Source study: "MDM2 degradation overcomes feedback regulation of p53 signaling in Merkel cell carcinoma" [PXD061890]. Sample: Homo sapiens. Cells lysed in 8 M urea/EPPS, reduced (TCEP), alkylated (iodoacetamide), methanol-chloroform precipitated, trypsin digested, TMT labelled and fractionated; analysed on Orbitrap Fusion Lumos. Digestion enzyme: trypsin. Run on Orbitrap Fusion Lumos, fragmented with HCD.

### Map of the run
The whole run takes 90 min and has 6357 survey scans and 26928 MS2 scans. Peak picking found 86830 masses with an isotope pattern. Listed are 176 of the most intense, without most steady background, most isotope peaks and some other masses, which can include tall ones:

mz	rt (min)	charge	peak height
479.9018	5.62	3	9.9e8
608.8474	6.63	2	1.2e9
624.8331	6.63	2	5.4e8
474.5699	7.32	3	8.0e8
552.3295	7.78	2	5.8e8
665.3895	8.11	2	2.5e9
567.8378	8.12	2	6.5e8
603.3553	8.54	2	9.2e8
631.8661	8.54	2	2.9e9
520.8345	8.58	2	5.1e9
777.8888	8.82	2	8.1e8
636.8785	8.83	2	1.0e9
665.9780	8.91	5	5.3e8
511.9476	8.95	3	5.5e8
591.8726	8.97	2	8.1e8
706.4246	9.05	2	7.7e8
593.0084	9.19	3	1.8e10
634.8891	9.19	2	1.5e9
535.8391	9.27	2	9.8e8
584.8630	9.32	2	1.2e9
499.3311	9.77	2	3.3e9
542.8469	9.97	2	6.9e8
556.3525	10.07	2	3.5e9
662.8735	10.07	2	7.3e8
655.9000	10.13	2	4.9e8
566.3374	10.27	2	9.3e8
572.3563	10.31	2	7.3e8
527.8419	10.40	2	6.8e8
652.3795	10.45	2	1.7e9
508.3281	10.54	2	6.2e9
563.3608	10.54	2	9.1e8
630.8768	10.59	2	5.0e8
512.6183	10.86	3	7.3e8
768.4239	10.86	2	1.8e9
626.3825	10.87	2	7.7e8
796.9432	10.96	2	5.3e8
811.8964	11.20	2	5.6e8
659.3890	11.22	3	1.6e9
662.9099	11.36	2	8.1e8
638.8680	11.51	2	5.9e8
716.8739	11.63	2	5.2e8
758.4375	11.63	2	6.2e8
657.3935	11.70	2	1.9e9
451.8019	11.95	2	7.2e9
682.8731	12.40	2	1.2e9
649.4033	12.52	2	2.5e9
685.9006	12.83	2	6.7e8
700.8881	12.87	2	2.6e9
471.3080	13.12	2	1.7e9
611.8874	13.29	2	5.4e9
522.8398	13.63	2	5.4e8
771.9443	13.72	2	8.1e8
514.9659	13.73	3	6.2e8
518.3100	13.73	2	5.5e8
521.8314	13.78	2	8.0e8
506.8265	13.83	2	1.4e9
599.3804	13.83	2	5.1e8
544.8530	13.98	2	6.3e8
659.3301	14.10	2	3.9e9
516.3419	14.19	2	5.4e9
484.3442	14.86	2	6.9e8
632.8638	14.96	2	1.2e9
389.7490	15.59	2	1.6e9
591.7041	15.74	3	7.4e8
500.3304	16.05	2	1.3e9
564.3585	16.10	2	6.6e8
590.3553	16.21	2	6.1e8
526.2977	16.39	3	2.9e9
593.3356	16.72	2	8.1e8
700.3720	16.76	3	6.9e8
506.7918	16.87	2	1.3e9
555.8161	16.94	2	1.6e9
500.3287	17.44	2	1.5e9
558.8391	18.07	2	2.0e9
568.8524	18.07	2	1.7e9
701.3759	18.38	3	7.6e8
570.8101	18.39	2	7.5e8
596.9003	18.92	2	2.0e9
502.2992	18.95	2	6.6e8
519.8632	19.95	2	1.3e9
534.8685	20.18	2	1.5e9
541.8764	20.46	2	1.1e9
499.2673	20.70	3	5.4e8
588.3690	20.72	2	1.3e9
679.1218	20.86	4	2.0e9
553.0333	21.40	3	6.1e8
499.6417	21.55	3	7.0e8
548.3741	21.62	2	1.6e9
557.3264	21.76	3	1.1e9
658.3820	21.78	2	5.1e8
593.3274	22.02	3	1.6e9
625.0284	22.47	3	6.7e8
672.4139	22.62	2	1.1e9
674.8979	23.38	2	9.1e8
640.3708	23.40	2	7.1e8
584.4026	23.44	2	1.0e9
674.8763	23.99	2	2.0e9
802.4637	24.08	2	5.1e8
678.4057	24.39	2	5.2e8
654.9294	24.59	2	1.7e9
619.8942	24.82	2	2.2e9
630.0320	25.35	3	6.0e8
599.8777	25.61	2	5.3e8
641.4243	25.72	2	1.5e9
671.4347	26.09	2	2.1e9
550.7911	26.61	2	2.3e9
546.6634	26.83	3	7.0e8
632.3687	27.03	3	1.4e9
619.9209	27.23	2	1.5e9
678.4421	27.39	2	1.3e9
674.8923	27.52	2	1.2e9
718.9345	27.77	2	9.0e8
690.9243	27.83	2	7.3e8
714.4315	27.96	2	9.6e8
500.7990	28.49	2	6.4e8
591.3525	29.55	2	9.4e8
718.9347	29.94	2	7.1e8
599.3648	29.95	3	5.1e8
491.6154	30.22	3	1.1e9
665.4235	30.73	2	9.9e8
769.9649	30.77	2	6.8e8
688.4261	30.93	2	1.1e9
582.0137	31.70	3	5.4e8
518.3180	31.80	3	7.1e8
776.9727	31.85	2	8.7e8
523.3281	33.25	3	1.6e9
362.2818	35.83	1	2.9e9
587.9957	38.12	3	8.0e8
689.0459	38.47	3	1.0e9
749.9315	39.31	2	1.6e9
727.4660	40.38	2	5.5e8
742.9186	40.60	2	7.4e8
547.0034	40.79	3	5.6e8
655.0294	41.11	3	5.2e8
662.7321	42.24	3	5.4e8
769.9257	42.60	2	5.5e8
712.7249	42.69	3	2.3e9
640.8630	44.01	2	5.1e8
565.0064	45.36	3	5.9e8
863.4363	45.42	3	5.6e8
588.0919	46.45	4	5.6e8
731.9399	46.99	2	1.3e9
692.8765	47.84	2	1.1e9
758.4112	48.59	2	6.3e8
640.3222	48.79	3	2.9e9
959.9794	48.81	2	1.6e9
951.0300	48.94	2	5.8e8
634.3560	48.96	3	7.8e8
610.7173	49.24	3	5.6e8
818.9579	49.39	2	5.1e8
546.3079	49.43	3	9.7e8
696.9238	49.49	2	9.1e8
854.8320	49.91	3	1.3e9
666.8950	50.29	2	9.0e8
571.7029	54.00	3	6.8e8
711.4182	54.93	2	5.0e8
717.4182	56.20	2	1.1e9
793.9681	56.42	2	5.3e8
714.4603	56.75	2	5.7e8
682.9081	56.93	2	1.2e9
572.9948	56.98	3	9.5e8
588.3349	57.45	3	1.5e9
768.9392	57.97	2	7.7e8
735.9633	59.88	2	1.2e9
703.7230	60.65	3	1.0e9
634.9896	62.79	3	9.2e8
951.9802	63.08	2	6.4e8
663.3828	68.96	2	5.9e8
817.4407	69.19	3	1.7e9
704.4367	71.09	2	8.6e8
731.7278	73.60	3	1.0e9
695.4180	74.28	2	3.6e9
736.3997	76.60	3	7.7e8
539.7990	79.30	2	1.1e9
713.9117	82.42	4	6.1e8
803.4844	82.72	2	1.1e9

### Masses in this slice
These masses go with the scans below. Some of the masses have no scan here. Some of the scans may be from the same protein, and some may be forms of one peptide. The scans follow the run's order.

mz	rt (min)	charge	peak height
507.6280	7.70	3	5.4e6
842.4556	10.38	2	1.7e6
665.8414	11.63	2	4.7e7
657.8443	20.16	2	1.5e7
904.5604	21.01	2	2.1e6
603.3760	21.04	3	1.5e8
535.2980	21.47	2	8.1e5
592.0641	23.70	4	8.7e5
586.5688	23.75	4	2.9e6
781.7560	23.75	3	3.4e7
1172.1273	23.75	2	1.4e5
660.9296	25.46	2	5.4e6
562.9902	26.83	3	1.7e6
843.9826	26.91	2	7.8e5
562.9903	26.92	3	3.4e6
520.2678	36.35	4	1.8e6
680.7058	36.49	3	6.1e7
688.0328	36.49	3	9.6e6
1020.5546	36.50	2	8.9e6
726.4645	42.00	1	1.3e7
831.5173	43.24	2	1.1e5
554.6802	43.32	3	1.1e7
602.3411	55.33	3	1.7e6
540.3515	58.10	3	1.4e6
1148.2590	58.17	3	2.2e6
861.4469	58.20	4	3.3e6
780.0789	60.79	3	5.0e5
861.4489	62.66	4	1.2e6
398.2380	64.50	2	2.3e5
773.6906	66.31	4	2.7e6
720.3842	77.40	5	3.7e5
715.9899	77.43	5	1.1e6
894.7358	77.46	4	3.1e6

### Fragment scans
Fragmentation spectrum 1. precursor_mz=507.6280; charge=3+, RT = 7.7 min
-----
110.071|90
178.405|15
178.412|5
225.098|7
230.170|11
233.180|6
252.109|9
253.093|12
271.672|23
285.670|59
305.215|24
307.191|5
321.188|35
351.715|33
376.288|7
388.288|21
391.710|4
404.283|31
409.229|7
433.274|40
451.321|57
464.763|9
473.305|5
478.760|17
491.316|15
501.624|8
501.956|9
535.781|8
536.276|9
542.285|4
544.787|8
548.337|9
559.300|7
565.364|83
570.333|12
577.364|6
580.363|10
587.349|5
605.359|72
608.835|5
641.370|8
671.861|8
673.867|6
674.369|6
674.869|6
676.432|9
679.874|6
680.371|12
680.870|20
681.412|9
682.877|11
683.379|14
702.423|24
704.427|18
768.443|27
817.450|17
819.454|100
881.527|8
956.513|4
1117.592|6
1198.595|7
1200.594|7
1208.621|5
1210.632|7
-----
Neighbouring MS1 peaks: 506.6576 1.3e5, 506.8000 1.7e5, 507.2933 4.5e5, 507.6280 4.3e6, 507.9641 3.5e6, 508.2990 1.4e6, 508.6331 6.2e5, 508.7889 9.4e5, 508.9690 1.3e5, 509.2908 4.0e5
Explained peaks:
451.321	y1 +K(+304.21)
565.364	y2 +N
702.423	y3 +H
351.715	y3++
817.450	y4 +D
409.229	y4++
1117.592	y7 +SNV
559.300	y7++
404.283	b1 +(+304.21)-V
491.316	b2 +S
605.359	b3 +N
704.427	b4 +V
819.454	b5 +D
956.513	b6 +H
478.760	b6++
535.781	b7++ +N
548.337	y2-NH3
473.305	b2-H2O
587.349	b3-H2O
376.288	a1
577.364	a3
676.432	a4
501.624	precursor-H2O+++
501.956	precursor-NH3+++
225.098	int(DH-CO)
252.109	int(HN)
253.093	int(DH)
110.071	imm(H)
305.215	cleaved tag
Hits:
1. (+304.21)-VSNVDHNK(+304.21): confident, 99%
Protein: Large ribosomal subunit protein uL2m (MRPL2, Q5T653)

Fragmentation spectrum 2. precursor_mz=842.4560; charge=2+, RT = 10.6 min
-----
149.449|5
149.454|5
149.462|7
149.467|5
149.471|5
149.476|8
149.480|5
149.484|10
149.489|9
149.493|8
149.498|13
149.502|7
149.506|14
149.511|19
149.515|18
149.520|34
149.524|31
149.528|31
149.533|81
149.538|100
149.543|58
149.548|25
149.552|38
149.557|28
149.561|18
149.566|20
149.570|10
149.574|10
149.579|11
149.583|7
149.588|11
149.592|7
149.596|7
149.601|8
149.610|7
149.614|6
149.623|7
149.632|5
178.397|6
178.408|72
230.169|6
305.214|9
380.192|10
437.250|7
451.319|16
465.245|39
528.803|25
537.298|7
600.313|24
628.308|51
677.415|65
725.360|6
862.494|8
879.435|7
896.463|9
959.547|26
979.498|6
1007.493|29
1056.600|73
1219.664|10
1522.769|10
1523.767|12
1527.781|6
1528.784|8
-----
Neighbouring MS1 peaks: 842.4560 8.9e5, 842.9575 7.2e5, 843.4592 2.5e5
Explained peaks:
451.319	y1 +K(+304.21)
677.415	y3 +PE
862.494	y5 +GQ
959.547	y6 +P
1056.600	y7 +P
528.803	y7++
1219.664	y8 +Y
465.245	b1 +(+304.21)-C(+57.02)
628.308	b2 +Y
725.360	b3 +P
879.435	b5 +PG
1007.493	b6 +Q
437.250	a1
600.313	a2
979.498	a6
380.192	int(PPGQ)
305.214	cleaved tag
Hits:
1. (+304.21)-C(+57.02)YPPGQPEK(+304.21): confident, 99%
Protein: Isoform 2 of UDP-N-acetylglucosamine transferase subunit ALG13 (ALG13, Q9NP73-2)

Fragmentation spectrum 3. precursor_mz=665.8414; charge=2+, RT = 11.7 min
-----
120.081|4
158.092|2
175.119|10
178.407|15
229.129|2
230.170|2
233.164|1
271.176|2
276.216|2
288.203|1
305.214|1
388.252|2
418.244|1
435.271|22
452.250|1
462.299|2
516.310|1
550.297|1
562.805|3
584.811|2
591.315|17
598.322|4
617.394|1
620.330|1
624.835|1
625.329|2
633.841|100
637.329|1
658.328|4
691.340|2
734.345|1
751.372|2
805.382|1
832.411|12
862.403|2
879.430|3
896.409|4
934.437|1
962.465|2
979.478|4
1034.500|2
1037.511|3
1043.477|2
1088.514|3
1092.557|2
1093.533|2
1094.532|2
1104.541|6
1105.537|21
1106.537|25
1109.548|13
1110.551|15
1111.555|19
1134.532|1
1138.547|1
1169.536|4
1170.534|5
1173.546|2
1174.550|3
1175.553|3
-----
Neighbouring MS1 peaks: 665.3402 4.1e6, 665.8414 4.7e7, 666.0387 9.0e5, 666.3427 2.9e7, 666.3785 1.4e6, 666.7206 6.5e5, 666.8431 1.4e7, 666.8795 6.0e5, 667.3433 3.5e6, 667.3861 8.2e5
Explained peaks:
175.119	y1 +R
288.203	y2 +L
435.271	y3 +F
550.297	y4 +D
637.329	y5 +S
751.372	y6 +N
879.430	y7 +Q
452.250	b1 +(+304.21)-M(+15.99)
896.409	b5
1043.477	b6 +F
158.092	y1-NH3
271.176	y2-NH3
418.244	y3-NH3
734.345	y6-NH3
862.403	y7-NH3
516.310	b2-CH4SO
832.411	b5-CH4SO
979.478	b6-CH4SO
1092.557	b7-CH4SO
1138.547	b7-H2O
633.841	precursor-CH4SO++
120.081	imm(F)
305.214	cleaved tag
Hits:
1. (+304.21)-M(+15.99)QNSDFLR: confident, 99%
Protein: PIH1 domain-containing protein 1 (PIH1D1, Q9NWS0)

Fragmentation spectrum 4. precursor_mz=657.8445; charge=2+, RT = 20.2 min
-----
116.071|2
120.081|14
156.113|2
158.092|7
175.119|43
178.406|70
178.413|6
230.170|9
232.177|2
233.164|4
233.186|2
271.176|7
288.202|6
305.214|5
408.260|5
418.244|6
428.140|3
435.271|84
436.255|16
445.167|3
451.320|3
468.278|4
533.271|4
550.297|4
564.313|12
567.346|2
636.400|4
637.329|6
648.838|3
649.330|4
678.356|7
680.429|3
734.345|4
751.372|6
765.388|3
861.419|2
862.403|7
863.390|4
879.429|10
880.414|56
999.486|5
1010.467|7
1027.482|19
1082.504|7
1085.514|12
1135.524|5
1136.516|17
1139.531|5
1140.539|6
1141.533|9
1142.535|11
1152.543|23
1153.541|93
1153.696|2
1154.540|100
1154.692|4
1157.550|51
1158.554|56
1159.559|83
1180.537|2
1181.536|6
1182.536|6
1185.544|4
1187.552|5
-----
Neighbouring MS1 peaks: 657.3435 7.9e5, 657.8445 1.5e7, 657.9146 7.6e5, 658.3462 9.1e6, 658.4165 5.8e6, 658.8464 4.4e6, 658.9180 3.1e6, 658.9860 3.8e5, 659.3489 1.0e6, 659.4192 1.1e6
Compared with scan 3, this peptide measures about 15.99 Da lighter. The peaks in common include scan 3's y1, y2, y3, y4, y5, y6 and y7. Shifted by that mass: scan 3's b1 to 436.255, b5 to 880.414, b6 to 1027.482.
Explained peaks:
175.119	y1 +R
288.202	y2 +L
435.271	y3 +F
550.297	y4 +D
637.329	y5 +S
751.372	y6 +N
879.429	y7 +Q
436.255	b1 +(+304.21)-M
564.313	b2 +Q
678.356	b3 +N
765.388	b4 +S
880.414	b5 +D
1027.482	b6 +F
158.092	y1-NH3
271.176	y2-NH3
418.244	y3-NH3
533.271	y4-NH3
734.345	y6-NH3
861.419	y7-H2O
862.403	b5-H2O
863.390	b5-NH3
408.260	a1
999.486	a6
648.838	precursor-H2O++
649.330	precursor-NH3++
445.167	int(QNSD)
120.081	imm(F)
305.214	cleaved tag
Hits:
1. (+304.21)-MQNSDFLR: confident, 99%
Protein: PIH1 domain-containing protein 1 (PIH1D1, Q9NWS0)

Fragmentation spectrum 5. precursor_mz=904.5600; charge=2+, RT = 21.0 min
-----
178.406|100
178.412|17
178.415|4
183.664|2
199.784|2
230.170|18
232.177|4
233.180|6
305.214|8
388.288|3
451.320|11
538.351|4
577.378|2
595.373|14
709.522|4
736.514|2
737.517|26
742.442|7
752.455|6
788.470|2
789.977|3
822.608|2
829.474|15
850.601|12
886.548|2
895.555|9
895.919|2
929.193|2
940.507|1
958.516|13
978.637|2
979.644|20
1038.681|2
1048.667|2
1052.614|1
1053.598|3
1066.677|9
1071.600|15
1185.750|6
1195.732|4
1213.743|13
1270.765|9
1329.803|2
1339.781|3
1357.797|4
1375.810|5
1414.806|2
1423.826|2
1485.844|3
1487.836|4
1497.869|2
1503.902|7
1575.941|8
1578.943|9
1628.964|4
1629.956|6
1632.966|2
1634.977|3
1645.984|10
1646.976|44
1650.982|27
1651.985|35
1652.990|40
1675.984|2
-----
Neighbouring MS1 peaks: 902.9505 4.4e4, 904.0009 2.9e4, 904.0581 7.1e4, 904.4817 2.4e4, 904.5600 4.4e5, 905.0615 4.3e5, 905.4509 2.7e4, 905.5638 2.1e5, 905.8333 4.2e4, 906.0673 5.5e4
Explained peaks:
451.320	y1 +K(+304.21)
538.351	y2 +S
595.373	y3 +G
742.442	y4 +F
829.474	y5 +S
958.516	y6 +E
1071.600	y7 +I
737.517	b1 +(+304.21)-K(+304.21)
850.601	b2 +I
979.644	b3 +E
1066.677	b4 +S
1213.743	b5 +F
1270.765	b6 +G
1357.797	b7 +S
940.507	y6-H2O
1053.598	y7-H2O
1048.667	b4-H2O
1195.732	b5-H2O
1339.781	b7-H2O
709.522	a1
822.608	a2
1038.681	a4
1185.750	a5
1329.803	a7
895.555	precursor-H2O++
305.214	cleaved tag
Hits:
1. (+304.21)-K(+304.21)IESFGSK(+304.21): confident, 99%
Protein: Peptidyl-prolyl cis-trans isomerase F, mitochondrial (PPIF, P30405)

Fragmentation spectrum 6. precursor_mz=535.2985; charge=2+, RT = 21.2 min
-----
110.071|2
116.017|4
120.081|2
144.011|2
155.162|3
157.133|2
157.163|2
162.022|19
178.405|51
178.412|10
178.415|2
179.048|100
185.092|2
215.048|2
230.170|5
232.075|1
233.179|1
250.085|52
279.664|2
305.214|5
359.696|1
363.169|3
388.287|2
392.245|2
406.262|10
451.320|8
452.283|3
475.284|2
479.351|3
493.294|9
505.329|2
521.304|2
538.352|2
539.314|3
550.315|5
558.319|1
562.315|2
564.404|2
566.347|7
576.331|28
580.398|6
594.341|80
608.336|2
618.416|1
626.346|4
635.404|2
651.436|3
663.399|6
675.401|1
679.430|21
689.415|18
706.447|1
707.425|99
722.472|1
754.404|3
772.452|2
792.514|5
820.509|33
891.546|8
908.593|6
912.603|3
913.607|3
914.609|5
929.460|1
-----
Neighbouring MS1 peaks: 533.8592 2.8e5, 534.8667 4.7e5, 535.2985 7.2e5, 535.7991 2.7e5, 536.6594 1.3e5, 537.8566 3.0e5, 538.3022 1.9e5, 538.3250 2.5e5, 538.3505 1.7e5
Explained peaks:
179.048	y1 +C(+57.02)
250.085	y2 +A
363.169	y3 +L
406.262	b1 +(+304.21)-T
493.294	b2 +S
594.341	b3 +T
707.425	b4 +I
820.509	b5 +L
891.546	b6 +A
232.075	y2-H2O
475.284	b2-H2O
576.331	b3-H2O
689.415	b4-H2O
566.347	a3
679.430	a4
792.514	a5
305.214	cleaved tag
Hits:
1. (+304.21)-TSTILAC(+57.02): confident, 99%
Protein: Replication factor C subunit 5 (RFC5, P40937)

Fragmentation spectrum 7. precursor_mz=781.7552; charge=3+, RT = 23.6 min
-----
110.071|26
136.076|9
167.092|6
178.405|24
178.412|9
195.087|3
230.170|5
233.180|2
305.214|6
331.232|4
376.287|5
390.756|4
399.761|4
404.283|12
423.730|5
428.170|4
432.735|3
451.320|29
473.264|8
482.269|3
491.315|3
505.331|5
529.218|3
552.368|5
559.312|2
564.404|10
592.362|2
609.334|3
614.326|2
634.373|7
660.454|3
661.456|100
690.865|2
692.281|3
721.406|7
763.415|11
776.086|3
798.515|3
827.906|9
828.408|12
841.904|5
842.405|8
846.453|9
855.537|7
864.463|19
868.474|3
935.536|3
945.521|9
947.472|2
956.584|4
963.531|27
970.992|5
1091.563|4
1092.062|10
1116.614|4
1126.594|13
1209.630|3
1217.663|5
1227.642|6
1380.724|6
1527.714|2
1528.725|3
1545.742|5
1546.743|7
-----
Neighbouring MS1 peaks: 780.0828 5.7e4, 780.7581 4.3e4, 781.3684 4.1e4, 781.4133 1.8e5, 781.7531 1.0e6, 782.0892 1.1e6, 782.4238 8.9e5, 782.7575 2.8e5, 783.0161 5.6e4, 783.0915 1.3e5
Explained peaks:
451.320	y1 +K(+304.21)
564.404	y2 +L
661.456	y3 +P
331.232	y3++
798.515	y4 +H
399.761	y4++
855.537	y5 +G
956.584	y6 +T
1116.614	y7 +C(+57.02)
1217.663	y8 +T
609.334	y8++
1380.724	y9 +Y
690.865	y9++
404.283	b1 +(+304.21)-V
505.331	b2 +T
634.373	b3 +E
763.415	b4 +E
864.463	b5 +T
963.531	b6 +V
1126.594	b7 +Y
1227.642	b8 +T
1545.742	b11 +C(+57.02)TG
841.904	b12++ +H
846.453	b5-H2O
945.521	b6-H2O
1209.630	b8-H2O
376.287	a1
935.536	a6
776.086	precursor-NH3+++
167.092	int(GH-CO)
195.087	int(GH)
110.071	imm(H)
136.076	imm(Y)
305.214	cleaved tag
842.405	b12++ 13C
1546.743	b11 13C
Hits:
1. (+304.21)-VTEETVYTC(+57.02)TGHPLK(+304.21): confident, 99%
Protein: Replication factor C subunit 5 (RFC5, P40937)

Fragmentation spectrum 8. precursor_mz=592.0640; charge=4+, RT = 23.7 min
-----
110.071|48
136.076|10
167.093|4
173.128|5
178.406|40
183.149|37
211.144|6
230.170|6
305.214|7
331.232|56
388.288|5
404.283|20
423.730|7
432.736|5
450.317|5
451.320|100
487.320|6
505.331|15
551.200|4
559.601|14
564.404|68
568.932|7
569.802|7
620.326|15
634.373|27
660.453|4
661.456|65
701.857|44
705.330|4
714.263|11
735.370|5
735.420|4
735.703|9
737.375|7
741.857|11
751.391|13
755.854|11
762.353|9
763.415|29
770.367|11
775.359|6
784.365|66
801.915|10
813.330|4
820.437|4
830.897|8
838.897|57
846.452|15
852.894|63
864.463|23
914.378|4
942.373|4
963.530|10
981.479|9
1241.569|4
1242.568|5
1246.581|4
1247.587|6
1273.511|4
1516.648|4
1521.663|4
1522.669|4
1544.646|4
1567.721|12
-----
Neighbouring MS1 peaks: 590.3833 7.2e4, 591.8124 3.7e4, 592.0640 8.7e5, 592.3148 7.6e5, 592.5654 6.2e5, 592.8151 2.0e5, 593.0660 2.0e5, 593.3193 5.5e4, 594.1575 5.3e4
Explained peaks: no ion series assigned
Hits: no confident match

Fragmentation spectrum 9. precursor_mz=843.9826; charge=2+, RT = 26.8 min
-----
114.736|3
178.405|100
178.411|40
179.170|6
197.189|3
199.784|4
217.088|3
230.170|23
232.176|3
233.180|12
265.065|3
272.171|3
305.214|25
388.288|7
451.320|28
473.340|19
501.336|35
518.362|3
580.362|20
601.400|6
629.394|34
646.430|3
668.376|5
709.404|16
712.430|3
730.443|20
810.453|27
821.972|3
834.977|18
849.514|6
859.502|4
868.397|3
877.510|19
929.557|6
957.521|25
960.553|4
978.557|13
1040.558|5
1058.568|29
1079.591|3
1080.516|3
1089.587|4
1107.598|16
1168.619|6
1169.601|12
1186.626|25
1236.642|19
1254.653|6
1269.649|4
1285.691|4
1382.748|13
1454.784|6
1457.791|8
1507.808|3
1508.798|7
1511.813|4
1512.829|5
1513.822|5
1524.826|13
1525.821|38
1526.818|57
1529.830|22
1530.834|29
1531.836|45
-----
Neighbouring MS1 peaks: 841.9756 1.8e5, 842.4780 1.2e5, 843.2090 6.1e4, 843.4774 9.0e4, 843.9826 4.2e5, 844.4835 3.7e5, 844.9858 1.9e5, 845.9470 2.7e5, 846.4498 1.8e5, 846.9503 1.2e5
Explained peaks:
451.320	y1 +K(+304.21)
580.362	y2 +E
709.404	y3 +E
810.453	y4 +T
957.521	y5 +F
1058.568	y6 +T
1186.626	y7 +Q
1285.691	y8 +V
501.336	b2 +(+304.21)-PV
629.394	b3 +Q
730.443	b4 +T
877.510	b5 +F
978.557	b6 +T
1107.598	b7 +E
1236.642	b8 +E
1040.558	y6-H2O
1168.619	y7-H2O
1169.601	y7-NH3
712.430	b4-H2O
859.502	b5-H2O
960.553	b6-H2O
1089.587	b7-H2O
473.340	a2
601.400	a3
849.514	a5
834.977	precursor-H2O++
305.214	cleaved tag
Hits:
1. (+304.21)-PVQTFTEEK(+304.21): confident, 99%
Protein: Tropomodulin-3 (TMOD3, Q9NYL9)

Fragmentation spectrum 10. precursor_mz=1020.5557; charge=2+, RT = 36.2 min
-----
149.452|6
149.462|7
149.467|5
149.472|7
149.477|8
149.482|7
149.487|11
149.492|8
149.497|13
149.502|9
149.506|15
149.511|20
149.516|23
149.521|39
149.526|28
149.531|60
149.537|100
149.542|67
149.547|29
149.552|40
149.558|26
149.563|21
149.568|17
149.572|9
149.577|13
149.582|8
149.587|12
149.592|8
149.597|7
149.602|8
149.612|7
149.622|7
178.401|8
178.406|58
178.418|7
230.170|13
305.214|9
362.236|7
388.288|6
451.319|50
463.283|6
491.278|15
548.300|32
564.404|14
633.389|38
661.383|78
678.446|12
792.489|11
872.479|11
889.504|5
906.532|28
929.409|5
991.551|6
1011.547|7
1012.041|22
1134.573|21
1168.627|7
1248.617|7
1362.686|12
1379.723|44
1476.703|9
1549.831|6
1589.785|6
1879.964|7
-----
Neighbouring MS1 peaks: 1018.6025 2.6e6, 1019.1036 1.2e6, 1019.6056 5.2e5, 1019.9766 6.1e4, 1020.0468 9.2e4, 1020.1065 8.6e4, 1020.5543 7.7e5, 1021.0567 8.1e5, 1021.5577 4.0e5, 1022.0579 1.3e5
Explained peaks:
451.319	y1 +K(+304.21)
564.404	y2 +I
678.446	y3 +N
792.489	y4 +N
906.532	y5 +N
1168.627	y7 +FD
1379.723	y9 +PN
1549.831	y11 +GL
362.236	b1 +(+304.21)-G
491.278	b2 +E
548.300	b3 +G
661.383	b4 +L
872.479	b6 +PN
1134.573	b8 +FD
1248.617	b9 +N
1476.703	b11 +NN
1589.785	b12 +I
889.504	y5-NH3
463.283	a2
633.389	a4
1011.547	precursor-H2O++
1012.041	precursor-NH3++
305.214	cleaved tag
Hits:
1. (+304.21)-GEGLPNFDNNNIK(+304.21): confident, 99%
Protein: DnaJ homolog subfamily B member 11 (DNAJB11, Q9UBS4)

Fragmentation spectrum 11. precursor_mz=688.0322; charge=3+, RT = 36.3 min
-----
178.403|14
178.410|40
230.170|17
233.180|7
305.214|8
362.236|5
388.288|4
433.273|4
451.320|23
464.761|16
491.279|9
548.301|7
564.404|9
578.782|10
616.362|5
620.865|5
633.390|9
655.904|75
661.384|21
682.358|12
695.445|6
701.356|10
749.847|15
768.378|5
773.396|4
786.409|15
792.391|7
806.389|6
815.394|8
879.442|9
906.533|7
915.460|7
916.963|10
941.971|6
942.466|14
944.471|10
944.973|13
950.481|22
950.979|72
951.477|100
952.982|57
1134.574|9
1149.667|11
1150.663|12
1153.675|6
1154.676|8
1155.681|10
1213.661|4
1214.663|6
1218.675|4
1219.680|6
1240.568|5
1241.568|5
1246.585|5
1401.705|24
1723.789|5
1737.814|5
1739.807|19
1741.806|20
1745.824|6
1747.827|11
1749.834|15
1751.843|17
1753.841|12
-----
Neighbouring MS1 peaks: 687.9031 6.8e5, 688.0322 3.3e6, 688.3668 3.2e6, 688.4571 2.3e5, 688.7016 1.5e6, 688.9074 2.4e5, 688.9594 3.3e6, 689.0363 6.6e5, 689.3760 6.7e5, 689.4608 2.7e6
Compared with scan 10, the neutral mass is about 21.98 Da heavier. Shared peaks include scan 10's b1, b2, b3, b4, y1, y2 and y5. Moved by the same mass: scan 10's y9 to 1401.705.
Explained peaks:
451.320	y1 +K(+304.21)
564.404	y2 +I
906.533	y5 +NNN
1401.705	y9
701.356	y9++
786.409	y11++ +GL
362.236	b1 +(+304.21)-G
491.279	b2 +E
548.301	b3 +G
661.384	b4 +L
633.390	a4
682.358	precursor-NH3+++
305.214	cleaved tag
Hits:
1. (+304.21)-GEGLPNFDNNNIK(+304.21) with a sodium ion in place of a proton (+21.982 Da) (unlocalised): fairly confident, 90%
Protein: DnaJ homolog subfamily B member 11 (DNAJB11, Q9UBS4)

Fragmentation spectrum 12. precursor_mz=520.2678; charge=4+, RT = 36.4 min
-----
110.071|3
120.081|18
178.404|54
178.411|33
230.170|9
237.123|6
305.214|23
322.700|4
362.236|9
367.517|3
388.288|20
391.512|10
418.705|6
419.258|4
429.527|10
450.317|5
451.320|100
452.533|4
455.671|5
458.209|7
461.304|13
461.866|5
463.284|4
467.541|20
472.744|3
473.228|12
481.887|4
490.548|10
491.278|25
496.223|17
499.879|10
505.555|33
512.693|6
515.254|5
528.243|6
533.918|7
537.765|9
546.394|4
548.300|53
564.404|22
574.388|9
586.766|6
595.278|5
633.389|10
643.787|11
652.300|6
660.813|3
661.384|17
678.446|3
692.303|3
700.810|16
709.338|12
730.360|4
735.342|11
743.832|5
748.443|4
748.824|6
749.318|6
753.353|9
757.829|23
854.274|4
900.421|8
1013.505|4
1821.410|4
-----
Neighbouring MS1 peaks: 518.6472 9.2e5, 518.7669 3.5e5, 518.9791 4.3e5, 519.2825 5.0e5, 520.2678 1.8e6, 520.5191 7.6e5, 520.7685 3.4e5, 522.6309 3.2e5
Against scan 10, this peptide measures about 37.95 Da heavier. Shared peaks include scan 10's b1, b2, b3, b4, y1, y2 and y3.
Explained peaks:
451.320	y1 +K(+304.21)
564.404	y2 +I
678.446	y3 +N
660.813	y8++
709.338	y9++ +P
362.236	b1 +(+304.21)-G
491.278	b2 +E
548.300	b3 +G
661.384	b4 +L
546.394	y2-H2O
595.278	y7-NH3++
652.300	y8-NH3++
463.284	a2
633.389	a4
120.081	imm(F)
305.214	cleaved tag
Hits:
1. (+304.21)-GEGLPNFDNNNIK(+304.21) plus a calcium ion in place of two protons (+37.947 Da), site not determined: fairly confident, 90%
Protein: DnaJ homolog subfamily B member 11 (DNAJB11, Q9UBS4)

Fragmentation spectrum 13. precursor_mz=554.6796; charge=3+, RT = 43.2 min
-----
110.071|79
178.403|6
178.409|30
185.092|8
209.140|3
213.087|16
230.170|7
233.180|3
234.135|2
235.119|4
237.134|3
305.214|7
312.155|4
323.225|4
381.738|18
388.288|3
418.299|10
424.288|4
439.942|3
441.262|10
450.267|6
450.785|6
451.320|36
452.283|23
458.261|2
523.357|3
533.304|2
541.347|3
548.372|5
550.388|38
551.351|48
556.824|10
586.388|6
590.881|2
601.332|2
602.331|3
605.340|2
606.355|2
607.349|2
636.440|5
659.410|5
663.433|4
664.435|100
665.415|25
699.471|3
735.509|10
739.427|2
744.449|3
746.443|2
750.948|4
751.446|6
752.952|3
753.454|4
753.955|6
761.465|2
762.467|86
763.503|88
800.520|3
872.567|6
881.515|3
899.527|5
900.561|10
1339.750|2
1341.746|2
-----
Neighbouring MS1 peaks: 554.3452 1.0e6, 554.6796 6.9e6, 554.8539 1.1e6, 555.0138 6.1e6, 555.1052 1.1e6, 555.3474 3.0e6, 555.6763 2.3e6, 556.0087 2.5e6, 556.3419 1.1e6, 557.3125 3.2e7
Explained peaks:
451.320	y1 +K(+304.21)
550.388	y2 +V
665.415	y3 +D
762.467	y4 +P
381.738	y4++
899.527	y5 +H
450.267	y5++
452.283	b1 +(+304.21)-F
551.351	b2 +V
664.435	b3 +L
763.503	b4 +V
900.561	b5 +H
450.785	b5++
556.824	b7++ +PD
606.355	b8++ +V
881.515	y5-H2O
441.262	y5-H2O++
424.288	a1
523.357	a2
636.440	a3
735.509	a4
872.567	a5
185.092	int(PD-CO)
209.140	int(VH-CO)
213.087	int(PD)
235.119	int(HP)
237.134	int(VH)
312.155	int(PDV)
110.071	imm(H)
305.214	cleaved tag
Hits:
1. (+304.21)-FVLVHPDVK(+304.21): confident, 99%
Protein: Crooked neck-like protein 1 (CRNKL1, Q9BZJ0)

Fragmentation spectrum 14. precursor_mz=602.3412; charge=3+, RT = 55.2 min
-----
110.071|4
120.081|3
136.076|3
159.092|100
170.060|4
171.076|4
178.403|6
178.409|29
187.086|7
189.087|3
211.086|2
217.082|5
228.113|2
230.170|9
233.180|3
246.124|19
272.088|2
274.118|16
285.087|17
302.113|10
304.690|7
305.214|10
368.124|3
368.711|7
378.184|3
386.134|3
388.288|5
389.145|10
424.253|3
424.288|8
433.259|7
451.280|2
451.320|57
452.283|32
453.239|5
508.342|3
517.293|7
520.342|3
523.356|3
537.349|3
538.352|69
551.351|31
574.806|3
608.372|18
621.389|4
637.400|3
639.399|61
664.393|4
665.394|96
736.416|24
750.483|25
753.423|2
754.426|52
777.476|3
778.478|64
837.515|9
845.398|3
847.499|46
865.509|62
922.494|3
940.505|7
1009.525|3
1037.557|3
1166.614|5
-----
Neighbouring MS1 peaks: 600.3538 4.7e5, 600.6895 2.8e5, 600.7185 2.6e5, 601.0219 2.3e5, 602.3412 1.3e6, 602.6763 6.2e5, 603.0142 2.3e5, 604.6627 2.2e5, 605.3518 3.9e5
Explained peaks:
451.320	y1 +K(+304.21)
538.352	y2 +S
639.399	y3 +T
754.426	y4 +D
940.505	y5 +W
452.283	b1 +(+304.21)-F
551.351	b2 +V
608.372	b3 +G
665.394	b4 +G
778.478	b5 +L
865.509	b6 +S
1166.614	b8 +WD
520.342	y2-H2O
621.389	y3-H2O
736.416	y4-H2O
368.711	y4-H2O++
922.494	y5-H2O
1009.525	y6-H2O
847.499	b6-H2O
424.288	a1
523.356	a2
637.400	a4
750.483	a5
837.515	a6
171.076	int(TS-H2O)
189.087	int(TS)
217.082	int(DT)
246.124	int(SW-CO)
274.118	int(SW)
302.113	int(WD)
389.145	int(SWD)
120.081	imm(F)
159.092	imm(W)
305.214	cleaved tag
Hits:
1. (+304.21)-FVGGLSWDTSK(+304.21): confident, 99%
Protein: Heterogeneous nuclear ribonucleoprotein A/B (HNRNPAB, Q99729)

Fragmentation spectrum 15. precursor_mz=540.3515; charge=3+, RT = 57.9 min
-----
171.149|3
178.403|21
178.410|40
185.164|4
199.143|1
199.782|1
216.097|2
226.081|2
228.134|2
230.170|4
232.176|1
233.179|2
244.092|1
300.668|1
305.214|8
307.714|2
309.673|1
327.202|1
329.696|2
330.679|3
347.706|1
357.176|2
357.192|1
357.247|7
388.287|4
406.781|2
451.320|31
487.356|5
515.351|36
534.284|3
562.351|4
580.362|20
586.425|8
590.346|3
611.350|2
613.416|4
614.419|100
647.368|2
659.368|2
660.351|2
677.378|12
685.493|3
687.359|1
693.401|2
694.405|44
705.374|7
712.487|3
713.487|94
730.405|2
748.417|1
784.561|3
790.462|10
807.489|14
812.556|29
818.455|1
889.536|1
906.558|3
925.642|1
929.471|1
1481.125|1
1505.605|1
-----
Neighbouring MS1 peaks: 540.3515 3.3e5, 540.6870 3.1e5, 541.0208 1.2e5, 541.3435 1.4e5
Explained peaks:
451.320	y1 +K(+304.21)
580.362	y2 +E
694.405	y3 +N
347.706	y3++
807.489	y4 +I
906.558	y5 +V
515.351	b2 +(+304.21)-PL
614.419	b3 +V
713.487	b4 +V
812.556	b5 +V
925.642	b6 +I
562.351	y2-H2O
677.378	y3-NH3
790.462	y4-NH3
889.536	y5-NH3
487.356	a2
586.425	a3
685.493	a4
784.561	a5
171.149	int(VV-CO)
199.143	int(VV)
216.097	int(NE-CO)
226.081	int(NE-H2O)
228.134	int(IN)
244.092	int(NE)
327.202	int(VIN)
357.176	int(INE)
305.214	cleaved tag
Hits:
1. (+304.21)-PLVVVINEK(+304.21): confident, 99%
Protein: Isoform 2 of UDP-N-acetylglucosamine transferase subunit ALG13 (ALG13, Q9NP73-2) (or a close relative)

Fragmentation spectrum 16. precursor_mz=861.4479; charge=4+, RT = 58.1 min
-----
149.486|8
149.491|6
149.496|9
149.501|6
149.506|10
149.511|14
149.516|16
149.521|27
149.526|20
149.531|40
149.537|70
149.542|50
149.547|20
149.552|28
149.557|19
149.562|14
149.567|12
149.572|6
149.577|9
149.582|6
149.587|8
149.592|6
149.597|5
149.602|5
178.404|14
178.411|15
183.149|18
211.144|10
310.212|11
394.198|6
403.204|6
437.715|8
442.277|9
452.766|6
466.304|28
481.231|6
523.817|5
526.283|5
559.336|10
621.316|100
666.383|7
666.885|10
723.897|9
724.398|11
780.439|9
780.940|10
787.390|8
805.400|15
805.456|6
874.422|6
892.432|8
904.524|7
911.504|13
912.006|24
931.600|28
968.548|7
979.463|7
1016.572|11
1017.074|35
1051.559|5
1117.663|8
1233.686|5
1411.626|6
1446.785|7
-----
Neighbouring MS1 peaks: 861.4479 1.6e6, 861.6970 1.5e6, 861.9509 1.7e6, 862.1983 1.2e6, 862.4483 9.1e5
Explained peaks:
442.277	y4
931.600	y6 +GK(+304.21)
466.304	y6++
523.817	y7++ +N(+0.98)
1117.663	y8 +A
559.336	y8++
666.383	y10++ +VD
1446.785	y11 +D
723.897	y11++
780.439	y12++ +L
911.504	y14++ +VY
1016.572	y16++ +PL
621.316	b4
805.400	b6 +PS
892.432	b7 +S
979.463	b8 +S
1411.626	b13
787.390	b6-H2O
874.422	b7-H2O
310.212	int(PLV)
666.885	y10++ 13C
724.398	y11++ 13C
780.940	y12++ 13C
912.006	y14++ 13C
Hits:
1. (+304.21)-GSGDPSSSSSSGNPLVYLDVDAN(+0.98)GK(+304.21)PLGR: fairly confident, 90%
Protein: Peptidyl-prolyl cis-trans isomerase F, mitochondrial (PPIF, P30405)

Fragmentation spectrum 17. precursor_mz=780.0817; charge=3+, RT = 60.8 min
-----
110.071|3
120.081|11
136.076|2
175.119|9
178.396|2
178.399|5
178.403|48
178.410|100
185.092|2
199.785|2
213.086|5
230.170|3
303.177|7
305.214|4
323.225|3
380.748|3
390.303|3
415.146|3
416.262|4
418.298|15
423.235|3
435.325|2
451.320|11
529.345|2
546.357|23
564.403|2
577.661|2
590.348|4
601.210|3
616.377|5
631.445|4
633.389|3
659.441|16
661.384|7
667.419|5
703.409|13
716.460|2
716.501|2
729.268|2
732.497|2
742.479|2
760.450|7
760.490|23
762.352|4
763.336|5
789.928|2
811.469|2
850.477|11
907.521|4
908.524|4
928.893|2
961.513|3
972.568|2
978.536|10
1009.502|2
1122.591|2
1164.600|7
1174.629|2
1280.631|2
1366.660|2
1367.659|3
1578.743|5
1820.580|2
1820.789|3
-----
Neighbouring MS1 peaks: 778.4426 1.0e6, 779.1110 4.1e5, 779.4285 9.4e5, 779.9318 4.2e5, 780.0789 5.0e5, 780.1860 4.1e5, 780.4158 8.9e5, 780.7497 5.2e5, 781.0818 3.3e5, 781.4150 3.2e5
Explained peaks:
175.119	y1 +R
303.177	y2 +Q
416.262	y3 +I
529.345	y4 +L
616.377	y5 +S
703.409	y6 +S
850.477	y7 +F
978.536	y8 +Q
1164.600	y10 +GE
1366.660	y12 +SN(+0.98)
1578.743	y14 +PD
418.298	b1 +(+304.21)-L
546.357	b2 +Q
659.441	b3 +I
760.490	b4 +T
972.568	b6 +PD
1174.629	b8 +SN(+0.98)
961.513	y8-NH3
742.479	b4-H2O
390.303	a1
631.445	a3
732.497	a4
415.146	int(PDSN(+0.98))
601.210	int(PDSN(+0.98)GE)
120.081	imm(F)
305.214	cleaved tag
1367.659	y12 13C
Hits:
1. (+304.21)-LQITPDSN(+0.98)GEQFSSLIQR: confident, 98%
Protein: E3 ubiquitin-protein ligase NEDD4-like (NEDD4L, Q96PU5)

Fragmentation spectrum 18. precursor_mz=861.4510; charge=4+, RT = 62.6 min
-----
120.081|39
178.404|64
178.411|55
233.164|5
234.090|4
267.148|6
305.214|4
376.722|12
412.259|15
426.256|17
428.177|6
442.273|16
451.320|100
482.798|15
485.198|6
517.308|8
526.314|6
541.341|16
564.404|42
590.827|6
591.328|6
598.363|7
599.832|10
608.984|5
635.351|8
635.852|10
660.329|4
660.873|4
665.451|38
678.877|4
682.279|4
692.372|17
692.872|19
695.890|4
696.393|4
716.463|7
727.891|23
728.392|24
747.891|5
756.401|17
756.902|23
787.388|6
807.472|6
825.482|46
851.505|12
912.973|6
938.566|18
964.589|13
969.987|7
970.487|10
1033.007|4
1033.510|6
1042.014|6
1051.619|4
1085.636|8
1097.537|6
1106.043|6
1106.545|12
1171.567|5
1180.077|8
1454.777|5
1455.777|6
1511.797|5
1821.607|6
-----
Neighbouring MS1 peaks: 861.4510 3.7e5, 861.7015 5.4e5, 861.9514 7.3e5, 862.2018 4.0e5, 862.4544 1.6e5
Explained peaks:
451.320	y1 +K(+304.21)
564.404	y2 +I
665.451	y3 +T
825.482	y4 +C(+57.02)
938.566	y5 +I
1085.636	y6 +F
442.273	b1 +(+304.21)-H
541.341	b2 +V
598.363	b3 +G
376.722	b5++ +PG
851.505	b6 +V
426.256	b6++
964.589	b7 +L
482.798	b7++
1051.619	b8 +S
526.314	b8++
599.832	b9++ +M(+15.99)
635.351	b10++ +A
692.372	b11++ +N
1454.777	b12 +A
727.891	b12++
1511.797	b13 +G
756.401	b13++
969.987	b17++
1042.014	b19++ +GS
1106.043	b20++ +Q
807.472	y4-H2O
517.308	b8-H2O++
590.827	b9-H2O++
747.891	b13-NH3++
1033.007	b19-H2O++
1097.537	b20-NH3++
428.177	int(PNTN(+0.98))
485.198	int(PNTN(+0.98)G)
120.081	imm(F)
305.214	cleaved tag
591.328	b9-H2O++ 13C
635.852	b10++ 13C
692.872	b11++ 13C
728.392	b12++ 13C
756.902	b13++ 13C
970.487	b17++ 13C
1033.510	b19-H2O++ 13C
1106.545	b20++ 13C
1455.777	b12 13C
Hits:
1. (+304.21)-HVGPGVLSM(+15.99)ANAGPNTN(+0.98)GSQFFIC(+57.02)TIK(+304.21): leaning, 65%
2. (+304.21)-HVGPGVLSM(+15.99)ANAGPN(+0.98)TNGSQFFIC(+57.02)TIK(+304.21): doubtful, 35%
The fragments leave the site open.
Protein: Peptidyl-prolyl cis-trans isomerase F, mitochondrial (PPIF, P30405)

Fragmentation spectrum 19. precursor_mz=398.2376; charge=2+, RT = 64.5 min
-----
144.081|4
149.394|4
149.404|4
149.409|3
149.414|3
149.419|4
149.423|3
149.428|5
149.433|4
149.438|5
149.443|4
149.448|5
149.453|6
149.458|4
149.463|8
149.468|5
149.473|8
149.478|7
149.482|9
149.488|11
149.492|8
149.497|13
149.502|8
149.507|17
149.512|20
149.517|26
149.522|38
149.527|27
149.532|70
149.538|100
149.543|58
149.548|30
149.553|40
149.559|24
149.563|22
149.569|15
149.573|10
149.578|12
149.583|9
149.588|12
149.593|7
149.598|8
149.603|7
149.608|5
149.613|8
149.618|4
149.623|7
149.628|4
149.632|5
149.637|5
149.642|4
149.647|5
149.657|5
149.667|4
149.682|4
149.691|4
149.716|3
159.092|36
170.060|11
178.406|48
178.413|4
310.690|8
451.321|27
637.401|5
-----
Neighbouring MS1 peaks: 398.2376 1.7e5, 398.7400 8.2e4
Explained peaks: no ion series assigned
Hits: none found

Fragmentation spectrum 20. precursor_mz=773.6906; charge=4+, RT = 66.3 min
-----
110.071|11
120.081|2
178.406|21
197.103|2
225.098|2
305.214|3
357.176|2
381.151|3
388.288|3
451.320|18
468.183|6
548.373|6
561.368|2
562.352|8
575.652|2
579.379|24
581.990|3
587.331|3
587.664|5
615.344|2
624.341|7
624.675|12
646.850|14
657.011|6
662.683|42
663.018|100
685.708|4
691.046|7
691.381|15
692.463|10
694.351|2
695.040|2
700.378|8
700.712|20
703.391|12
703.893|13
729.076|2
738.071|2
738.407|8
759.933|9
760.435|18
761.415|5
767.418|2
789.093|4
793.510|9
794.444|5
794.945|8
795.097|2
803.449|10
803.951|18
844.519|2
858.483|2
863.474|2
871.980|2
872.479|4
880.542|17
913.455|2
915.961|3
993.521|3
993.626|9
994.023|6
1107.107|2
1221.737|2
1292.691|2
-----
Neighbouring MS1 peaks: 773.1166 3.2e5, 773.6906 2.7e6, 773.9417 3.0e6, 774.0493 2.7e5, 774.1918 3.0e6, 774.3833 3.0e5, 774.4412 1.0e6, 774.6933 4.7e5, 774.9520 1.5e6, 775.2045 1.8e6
Explained peaks:
451.320	y1 +K(+304.21)
579.379	y2 +Q
692.463	y3 +I
793.510	y4 +T
880.542	y5 +S
993.626	y6 +L
1221.737	y8 +DI
1292.691	b8
646.850	b8++
703.391	b9++ +L
759.933	b10++ +I
803.449	b11++ +S
871.980	b12++ +H
624.341	b13+++ +Q
993.521	b14++ +D
662.683	b14+++
700.378	b15+++ +I
738.071	b16+++ +L
561.368	y2-H2O
562.352	y2-NH3
794.444	b11-H2O++
197.103	int(SH-CO)
225.098	int(SH)
357.176	int(QDI)
381.151	int(HQD)
468.183	int(SHQD)
110.071	imm(H)
305.214	cleaved tag
624.675	b13+++ 13C
700.712	b15+++ 13C
703.893	b9++ 13C
794.945	b11-H2O++ 13C
803.951	b11++ 13C
872.479	b12++ 13C
Hits:
1. (+304.21)-YRPQTLNDLISHQDILSTIQK(+304.21): confident, 99%
Protein: Replication factor C subunit 5 (RFC5, P40937)

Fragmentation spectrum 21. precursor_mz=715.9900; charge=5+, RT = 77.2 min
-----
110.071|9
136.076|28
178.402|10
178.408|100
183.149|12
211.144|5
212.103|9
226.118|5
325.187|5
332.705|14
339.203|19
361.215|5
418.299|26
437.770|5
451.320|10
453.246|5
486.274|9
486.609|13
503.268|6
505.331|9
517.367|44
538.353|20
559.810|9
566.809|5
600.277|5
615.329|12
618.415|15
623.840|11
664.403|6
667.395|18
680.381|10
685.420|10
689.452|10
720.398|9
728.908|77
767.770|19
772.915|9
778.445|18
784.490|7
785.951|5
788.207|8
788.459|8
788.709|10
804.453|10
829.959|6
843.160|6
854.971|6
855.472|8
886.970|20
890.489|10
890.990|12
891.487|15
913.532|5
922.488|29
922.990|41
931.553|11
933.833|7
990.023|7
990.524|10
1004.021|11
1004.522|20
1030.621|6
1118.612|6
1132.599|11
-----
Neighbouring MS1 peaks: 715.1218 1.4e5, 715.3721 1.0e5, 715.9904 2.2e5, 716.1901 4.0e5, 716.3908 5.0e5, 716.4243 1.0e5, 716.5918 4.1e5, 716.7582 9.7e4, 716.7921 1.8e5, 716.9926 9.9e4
Explained peaks:
451.320	y1 +K(+304.21)
538.353	y2 +S
667.395	y3 +E
804.453	y4 +H
891.487	y5 +S
503.268	y6++ +N
1118.612	y7 +I
559.810	y7++
623.840	y8++ +Q
680.381	y9++ +L
728.908	y10++ +P
486.274	y10+++
418.299	b1 +(+304.21)-L
517.367	b2 +V
664.403	b3 +M(+15.99)
778.445	b5 +GG
772.915	b11++
886.970	b13++ +LD
922.488	b14++ +A
1004.021	b15++ +Y
615.329	y8-NH3++
720.398	y10-NH3++
183.149	int(IP-CO)
211.144	int(IP)
212.103	int(GGP)
226.118	int(PQ)
339.203	int(PLQ)
110.071	imm(H)
136.076	imm(Y)
486.609	y10+++ 13C
922.990	b14++ 13C
1004.522	b15++ 13C
Hits:
1. (+304.21)-LVM(+15.99)GGPQQLYHLDAYIPLQINSHESK(+304.21): confident, 99%
Protein: PIH1 domain-containing protein 1 (PIH1D1, Q9NWS0)

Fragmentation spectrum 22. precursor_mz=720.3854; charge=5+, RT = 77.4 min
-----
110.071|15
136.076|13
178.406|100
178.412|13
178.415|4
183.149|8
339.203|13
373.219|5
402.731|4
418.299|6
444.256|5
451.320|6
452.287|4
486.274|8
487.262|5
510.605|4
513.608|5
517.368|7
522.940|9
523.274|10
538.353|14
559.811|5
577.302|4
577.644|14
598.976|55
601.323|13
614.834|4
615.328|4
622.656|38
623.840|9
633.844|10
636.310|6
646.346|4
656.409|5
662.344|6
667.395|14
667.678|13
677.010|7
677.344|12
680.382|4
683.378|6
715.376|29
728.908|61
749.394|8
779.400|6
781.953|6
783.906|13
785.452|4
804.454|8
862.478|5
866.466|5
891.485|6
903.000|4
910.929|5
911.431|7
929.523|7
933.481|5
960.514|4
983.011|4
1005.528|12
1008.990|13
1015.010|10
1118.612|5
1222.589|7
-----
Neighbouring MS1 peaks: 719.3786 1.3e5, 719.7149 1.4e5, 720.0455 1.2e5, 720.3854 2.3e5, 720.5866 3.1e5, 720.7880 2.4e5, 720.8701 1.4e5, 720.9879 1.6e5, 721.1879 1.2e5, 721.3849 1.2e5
Compared with scan 21, this peptide measures about 21.98 Da heavier. The peaks in common include that scan's y4, y5, y7, y7++, y8++, y9++, y10++ and y10+++. Shifted by that mass, divided by the ion's charge: that scan's b14++ to 933.481, b15++ to 1015.010.
Explained peaks:
451.320	y1 +K(+304.21)
538.353	y2 +S
667.395	y3 +E
804.454	y4 +H
402.731	y4++
891.485	y5 +S
1005.528	y6 +N
1118.612	y7 +I
559.811	y7++
623.840	y8++ +Q
680.382	y9++ +L
728.908	y10++ +P
486.274	y10+++
785.452	y11++ +I
418.299	b1 +(+304.21)-L
517.368	b2 +V
933.481	b14++
1015.010	b15++ +Y
614.834	y8-H2O++
615.328	y8-NH3++
339.203	int(PLQ)
452.287	int(IPLQ)
110.071	imm(H)
136.076	imm(Y)
Hits:
1. (+304.21)-LVM(+15.99)GGPQQLYHLDAYIPLQINSHESK(+304.21), carrying a sodium ion in place of a proton (+21.982 Da) at an undetermined site: fairly confident, 85%
Protein: PIH1 domain-containing protein 1 (PIH1D1, Q9NWS0)

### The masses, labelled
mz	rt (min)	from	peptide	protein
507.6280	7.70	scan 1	(+304.21)-VSNVDHNK(+304.21)	MRPL2
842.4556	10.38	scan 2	(+304.21)-C(+57.02)YPPGQPEK(+304.21)	ALG13
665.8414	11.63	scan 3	(+304.21)-M(+15.99)QNSDFLR	PIH1D1
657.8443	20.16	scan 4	(+304.21)-MQNSDFLR	PIH1D1
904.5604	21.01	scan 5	(+304.21)-K(+304.21)IESFGSK(+304.21)	PPIF
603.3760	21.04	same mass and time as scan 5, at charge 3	(+304.21)-K(+304.21)IESFGSK(+304.21)	PPIF
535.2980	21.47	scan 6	(+304.21)-TSTILAC(+57.02)	RFC5
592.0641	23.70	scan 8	unlabelled	-
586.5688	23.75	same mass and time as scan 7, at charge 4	(+304.21)-VTEETVYTC(+57.02)TGHPLK(+304.21)	RFC5
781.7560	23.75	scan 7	(+304.21)-VTEETVYTC(+57.02)TGHPLK(+304.21)	RFC5
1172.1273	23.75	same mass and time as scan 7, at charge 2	(+304.21)-VTEETVYTC(+57.02)TGHPLK(+304.21)	RFC5
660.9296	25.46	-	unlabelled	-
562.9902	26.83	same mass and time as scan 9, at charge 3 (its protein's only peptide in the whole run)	(+304.21)-PVQTFTEEK(+304.21)	TMOD3 (rests on one peptide)
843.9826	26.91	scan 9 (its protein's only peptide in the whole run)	(+304.21)-PVQTFTEEK(+304.21)	TMOD3 (rests on one peptide)
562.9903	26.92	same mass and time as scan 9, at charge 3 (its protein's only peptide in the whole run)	(+304.21)-PVQTFTEEK(+304.21)	TMOD3 (rests on one peptide)
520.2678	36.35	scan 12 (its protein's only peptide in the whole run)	(+304.21)-GEGLPNFDNNNIK(+304.21) and a calcium ion in place of two protons (+37.947 Da), position not fixed by the fragments	DNAJB11 (rests on one peptide)
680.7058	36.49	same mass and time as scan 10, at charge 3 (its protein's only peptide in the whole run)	(+304.21)-GEGLPNFDNNNIK(+304.21)	DNAJB11 (rests on one peptide)
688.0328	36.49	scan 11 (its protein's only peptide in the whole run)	(+304.21)-GEGLPNFDNNNIK(+304.21) with a sodium ion in place of a proton (+21.982 Da); the site is not settled	DNAJB11 (rests on one peptide)
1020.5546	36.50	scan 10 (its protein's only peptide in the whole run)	(+304.21)-GEGLPNFDNNNIK(+304.21)	DNAJB11 (rests on one peptide)
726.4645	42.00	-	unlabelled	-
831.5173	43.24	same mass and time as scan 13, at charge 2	(+304.21)-FVLVHPDVK(+304.21)	CRNKL1
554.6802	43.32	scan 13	(+304.21)-FVLVHPDVK(+304.21)	CRNKL1
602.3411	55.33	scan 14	(+304.21)-FVGGLSWDTSK(+304.21)	HNRNPAB
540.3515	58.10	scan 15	(+304.21)-PLVVVINEK(+304.21)	ALG13 (or a close relative)
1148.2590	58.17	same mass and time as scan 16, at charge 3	(+304.21)-GSGDPSSSSSSGNPLVYLDVDAN(+0.98)GK(+304.21)PLGR	PPIF
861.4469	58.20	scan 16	(+304.21)-GSGDPSSSSSSGNPLVYLDVDAN(+0.98)GK(+304.21)PLGR	PPIF
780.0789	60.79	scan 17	(+304.21)-LQITPDSN(+0.98)GEQFSSLIQR	NEDD4L
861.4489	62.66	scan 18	(+304.21)-HVGPGVLSM(+15.99)ANAGPNTN(+0.98)GSQFFIC(+57.02)TIK(+304.21) (site uncertain)	PPIF
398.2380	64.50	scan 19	unlabelled	-
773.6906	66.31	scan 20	(+304.21)-YRPQTLNDLISHQDILSTIQK(+304.21)	RFC5
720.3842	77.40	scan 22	(+304.21)-LVM(+15.99)GGPQQLYHLDAYIPLQINSHESK(+304.21) with a sodium ion in place of a proton (+21.982 Da) (unlocalised)	PIH1D1
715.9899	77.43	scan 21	(+304.21)-LVM(+15.99)GGPQQLYHLDAYIPLQINSHESK(+304.21)	PIH1D1
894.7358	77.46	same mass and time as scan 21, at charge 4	(+304.21)-LVM(+15.99)GGPQQLYHLDAYIPLQINSHESK(+304.21)	PIH1D1

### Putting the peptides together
- Scans 2 and 15: 2 peptides of Isoform 2 of UDP-N-acetylglucosamine transferase subunit ALG13 (ALG13, Q9NP73-2). These scans cover residues 95-103 and 144-152 of its 165 residues. 1 of the peptides could also come from a close relative.
- Scans 3, 4, 21 and 22: 2 peptides of PIH1 domain-containing protein 1 (PIH1D1, Q9NWS0). These scans cover residues 132-139 and 244-269 of its 290 residues.
- Scans 5, 16 and 18: 3 peptides of Peptidyl-prolyl cis-trans isomerase F, mitochondrial (PPIF, P30405). These scans cover residues 33-61, 134-160 and 183-190 of its 207 residues.
- Scans 6, 7 and 20: 3 peptides of Replication factor C subunit 5 (RFC5, P40937). These scans cover residues 26-46, 67-73 and 230-244 of its 340 residues.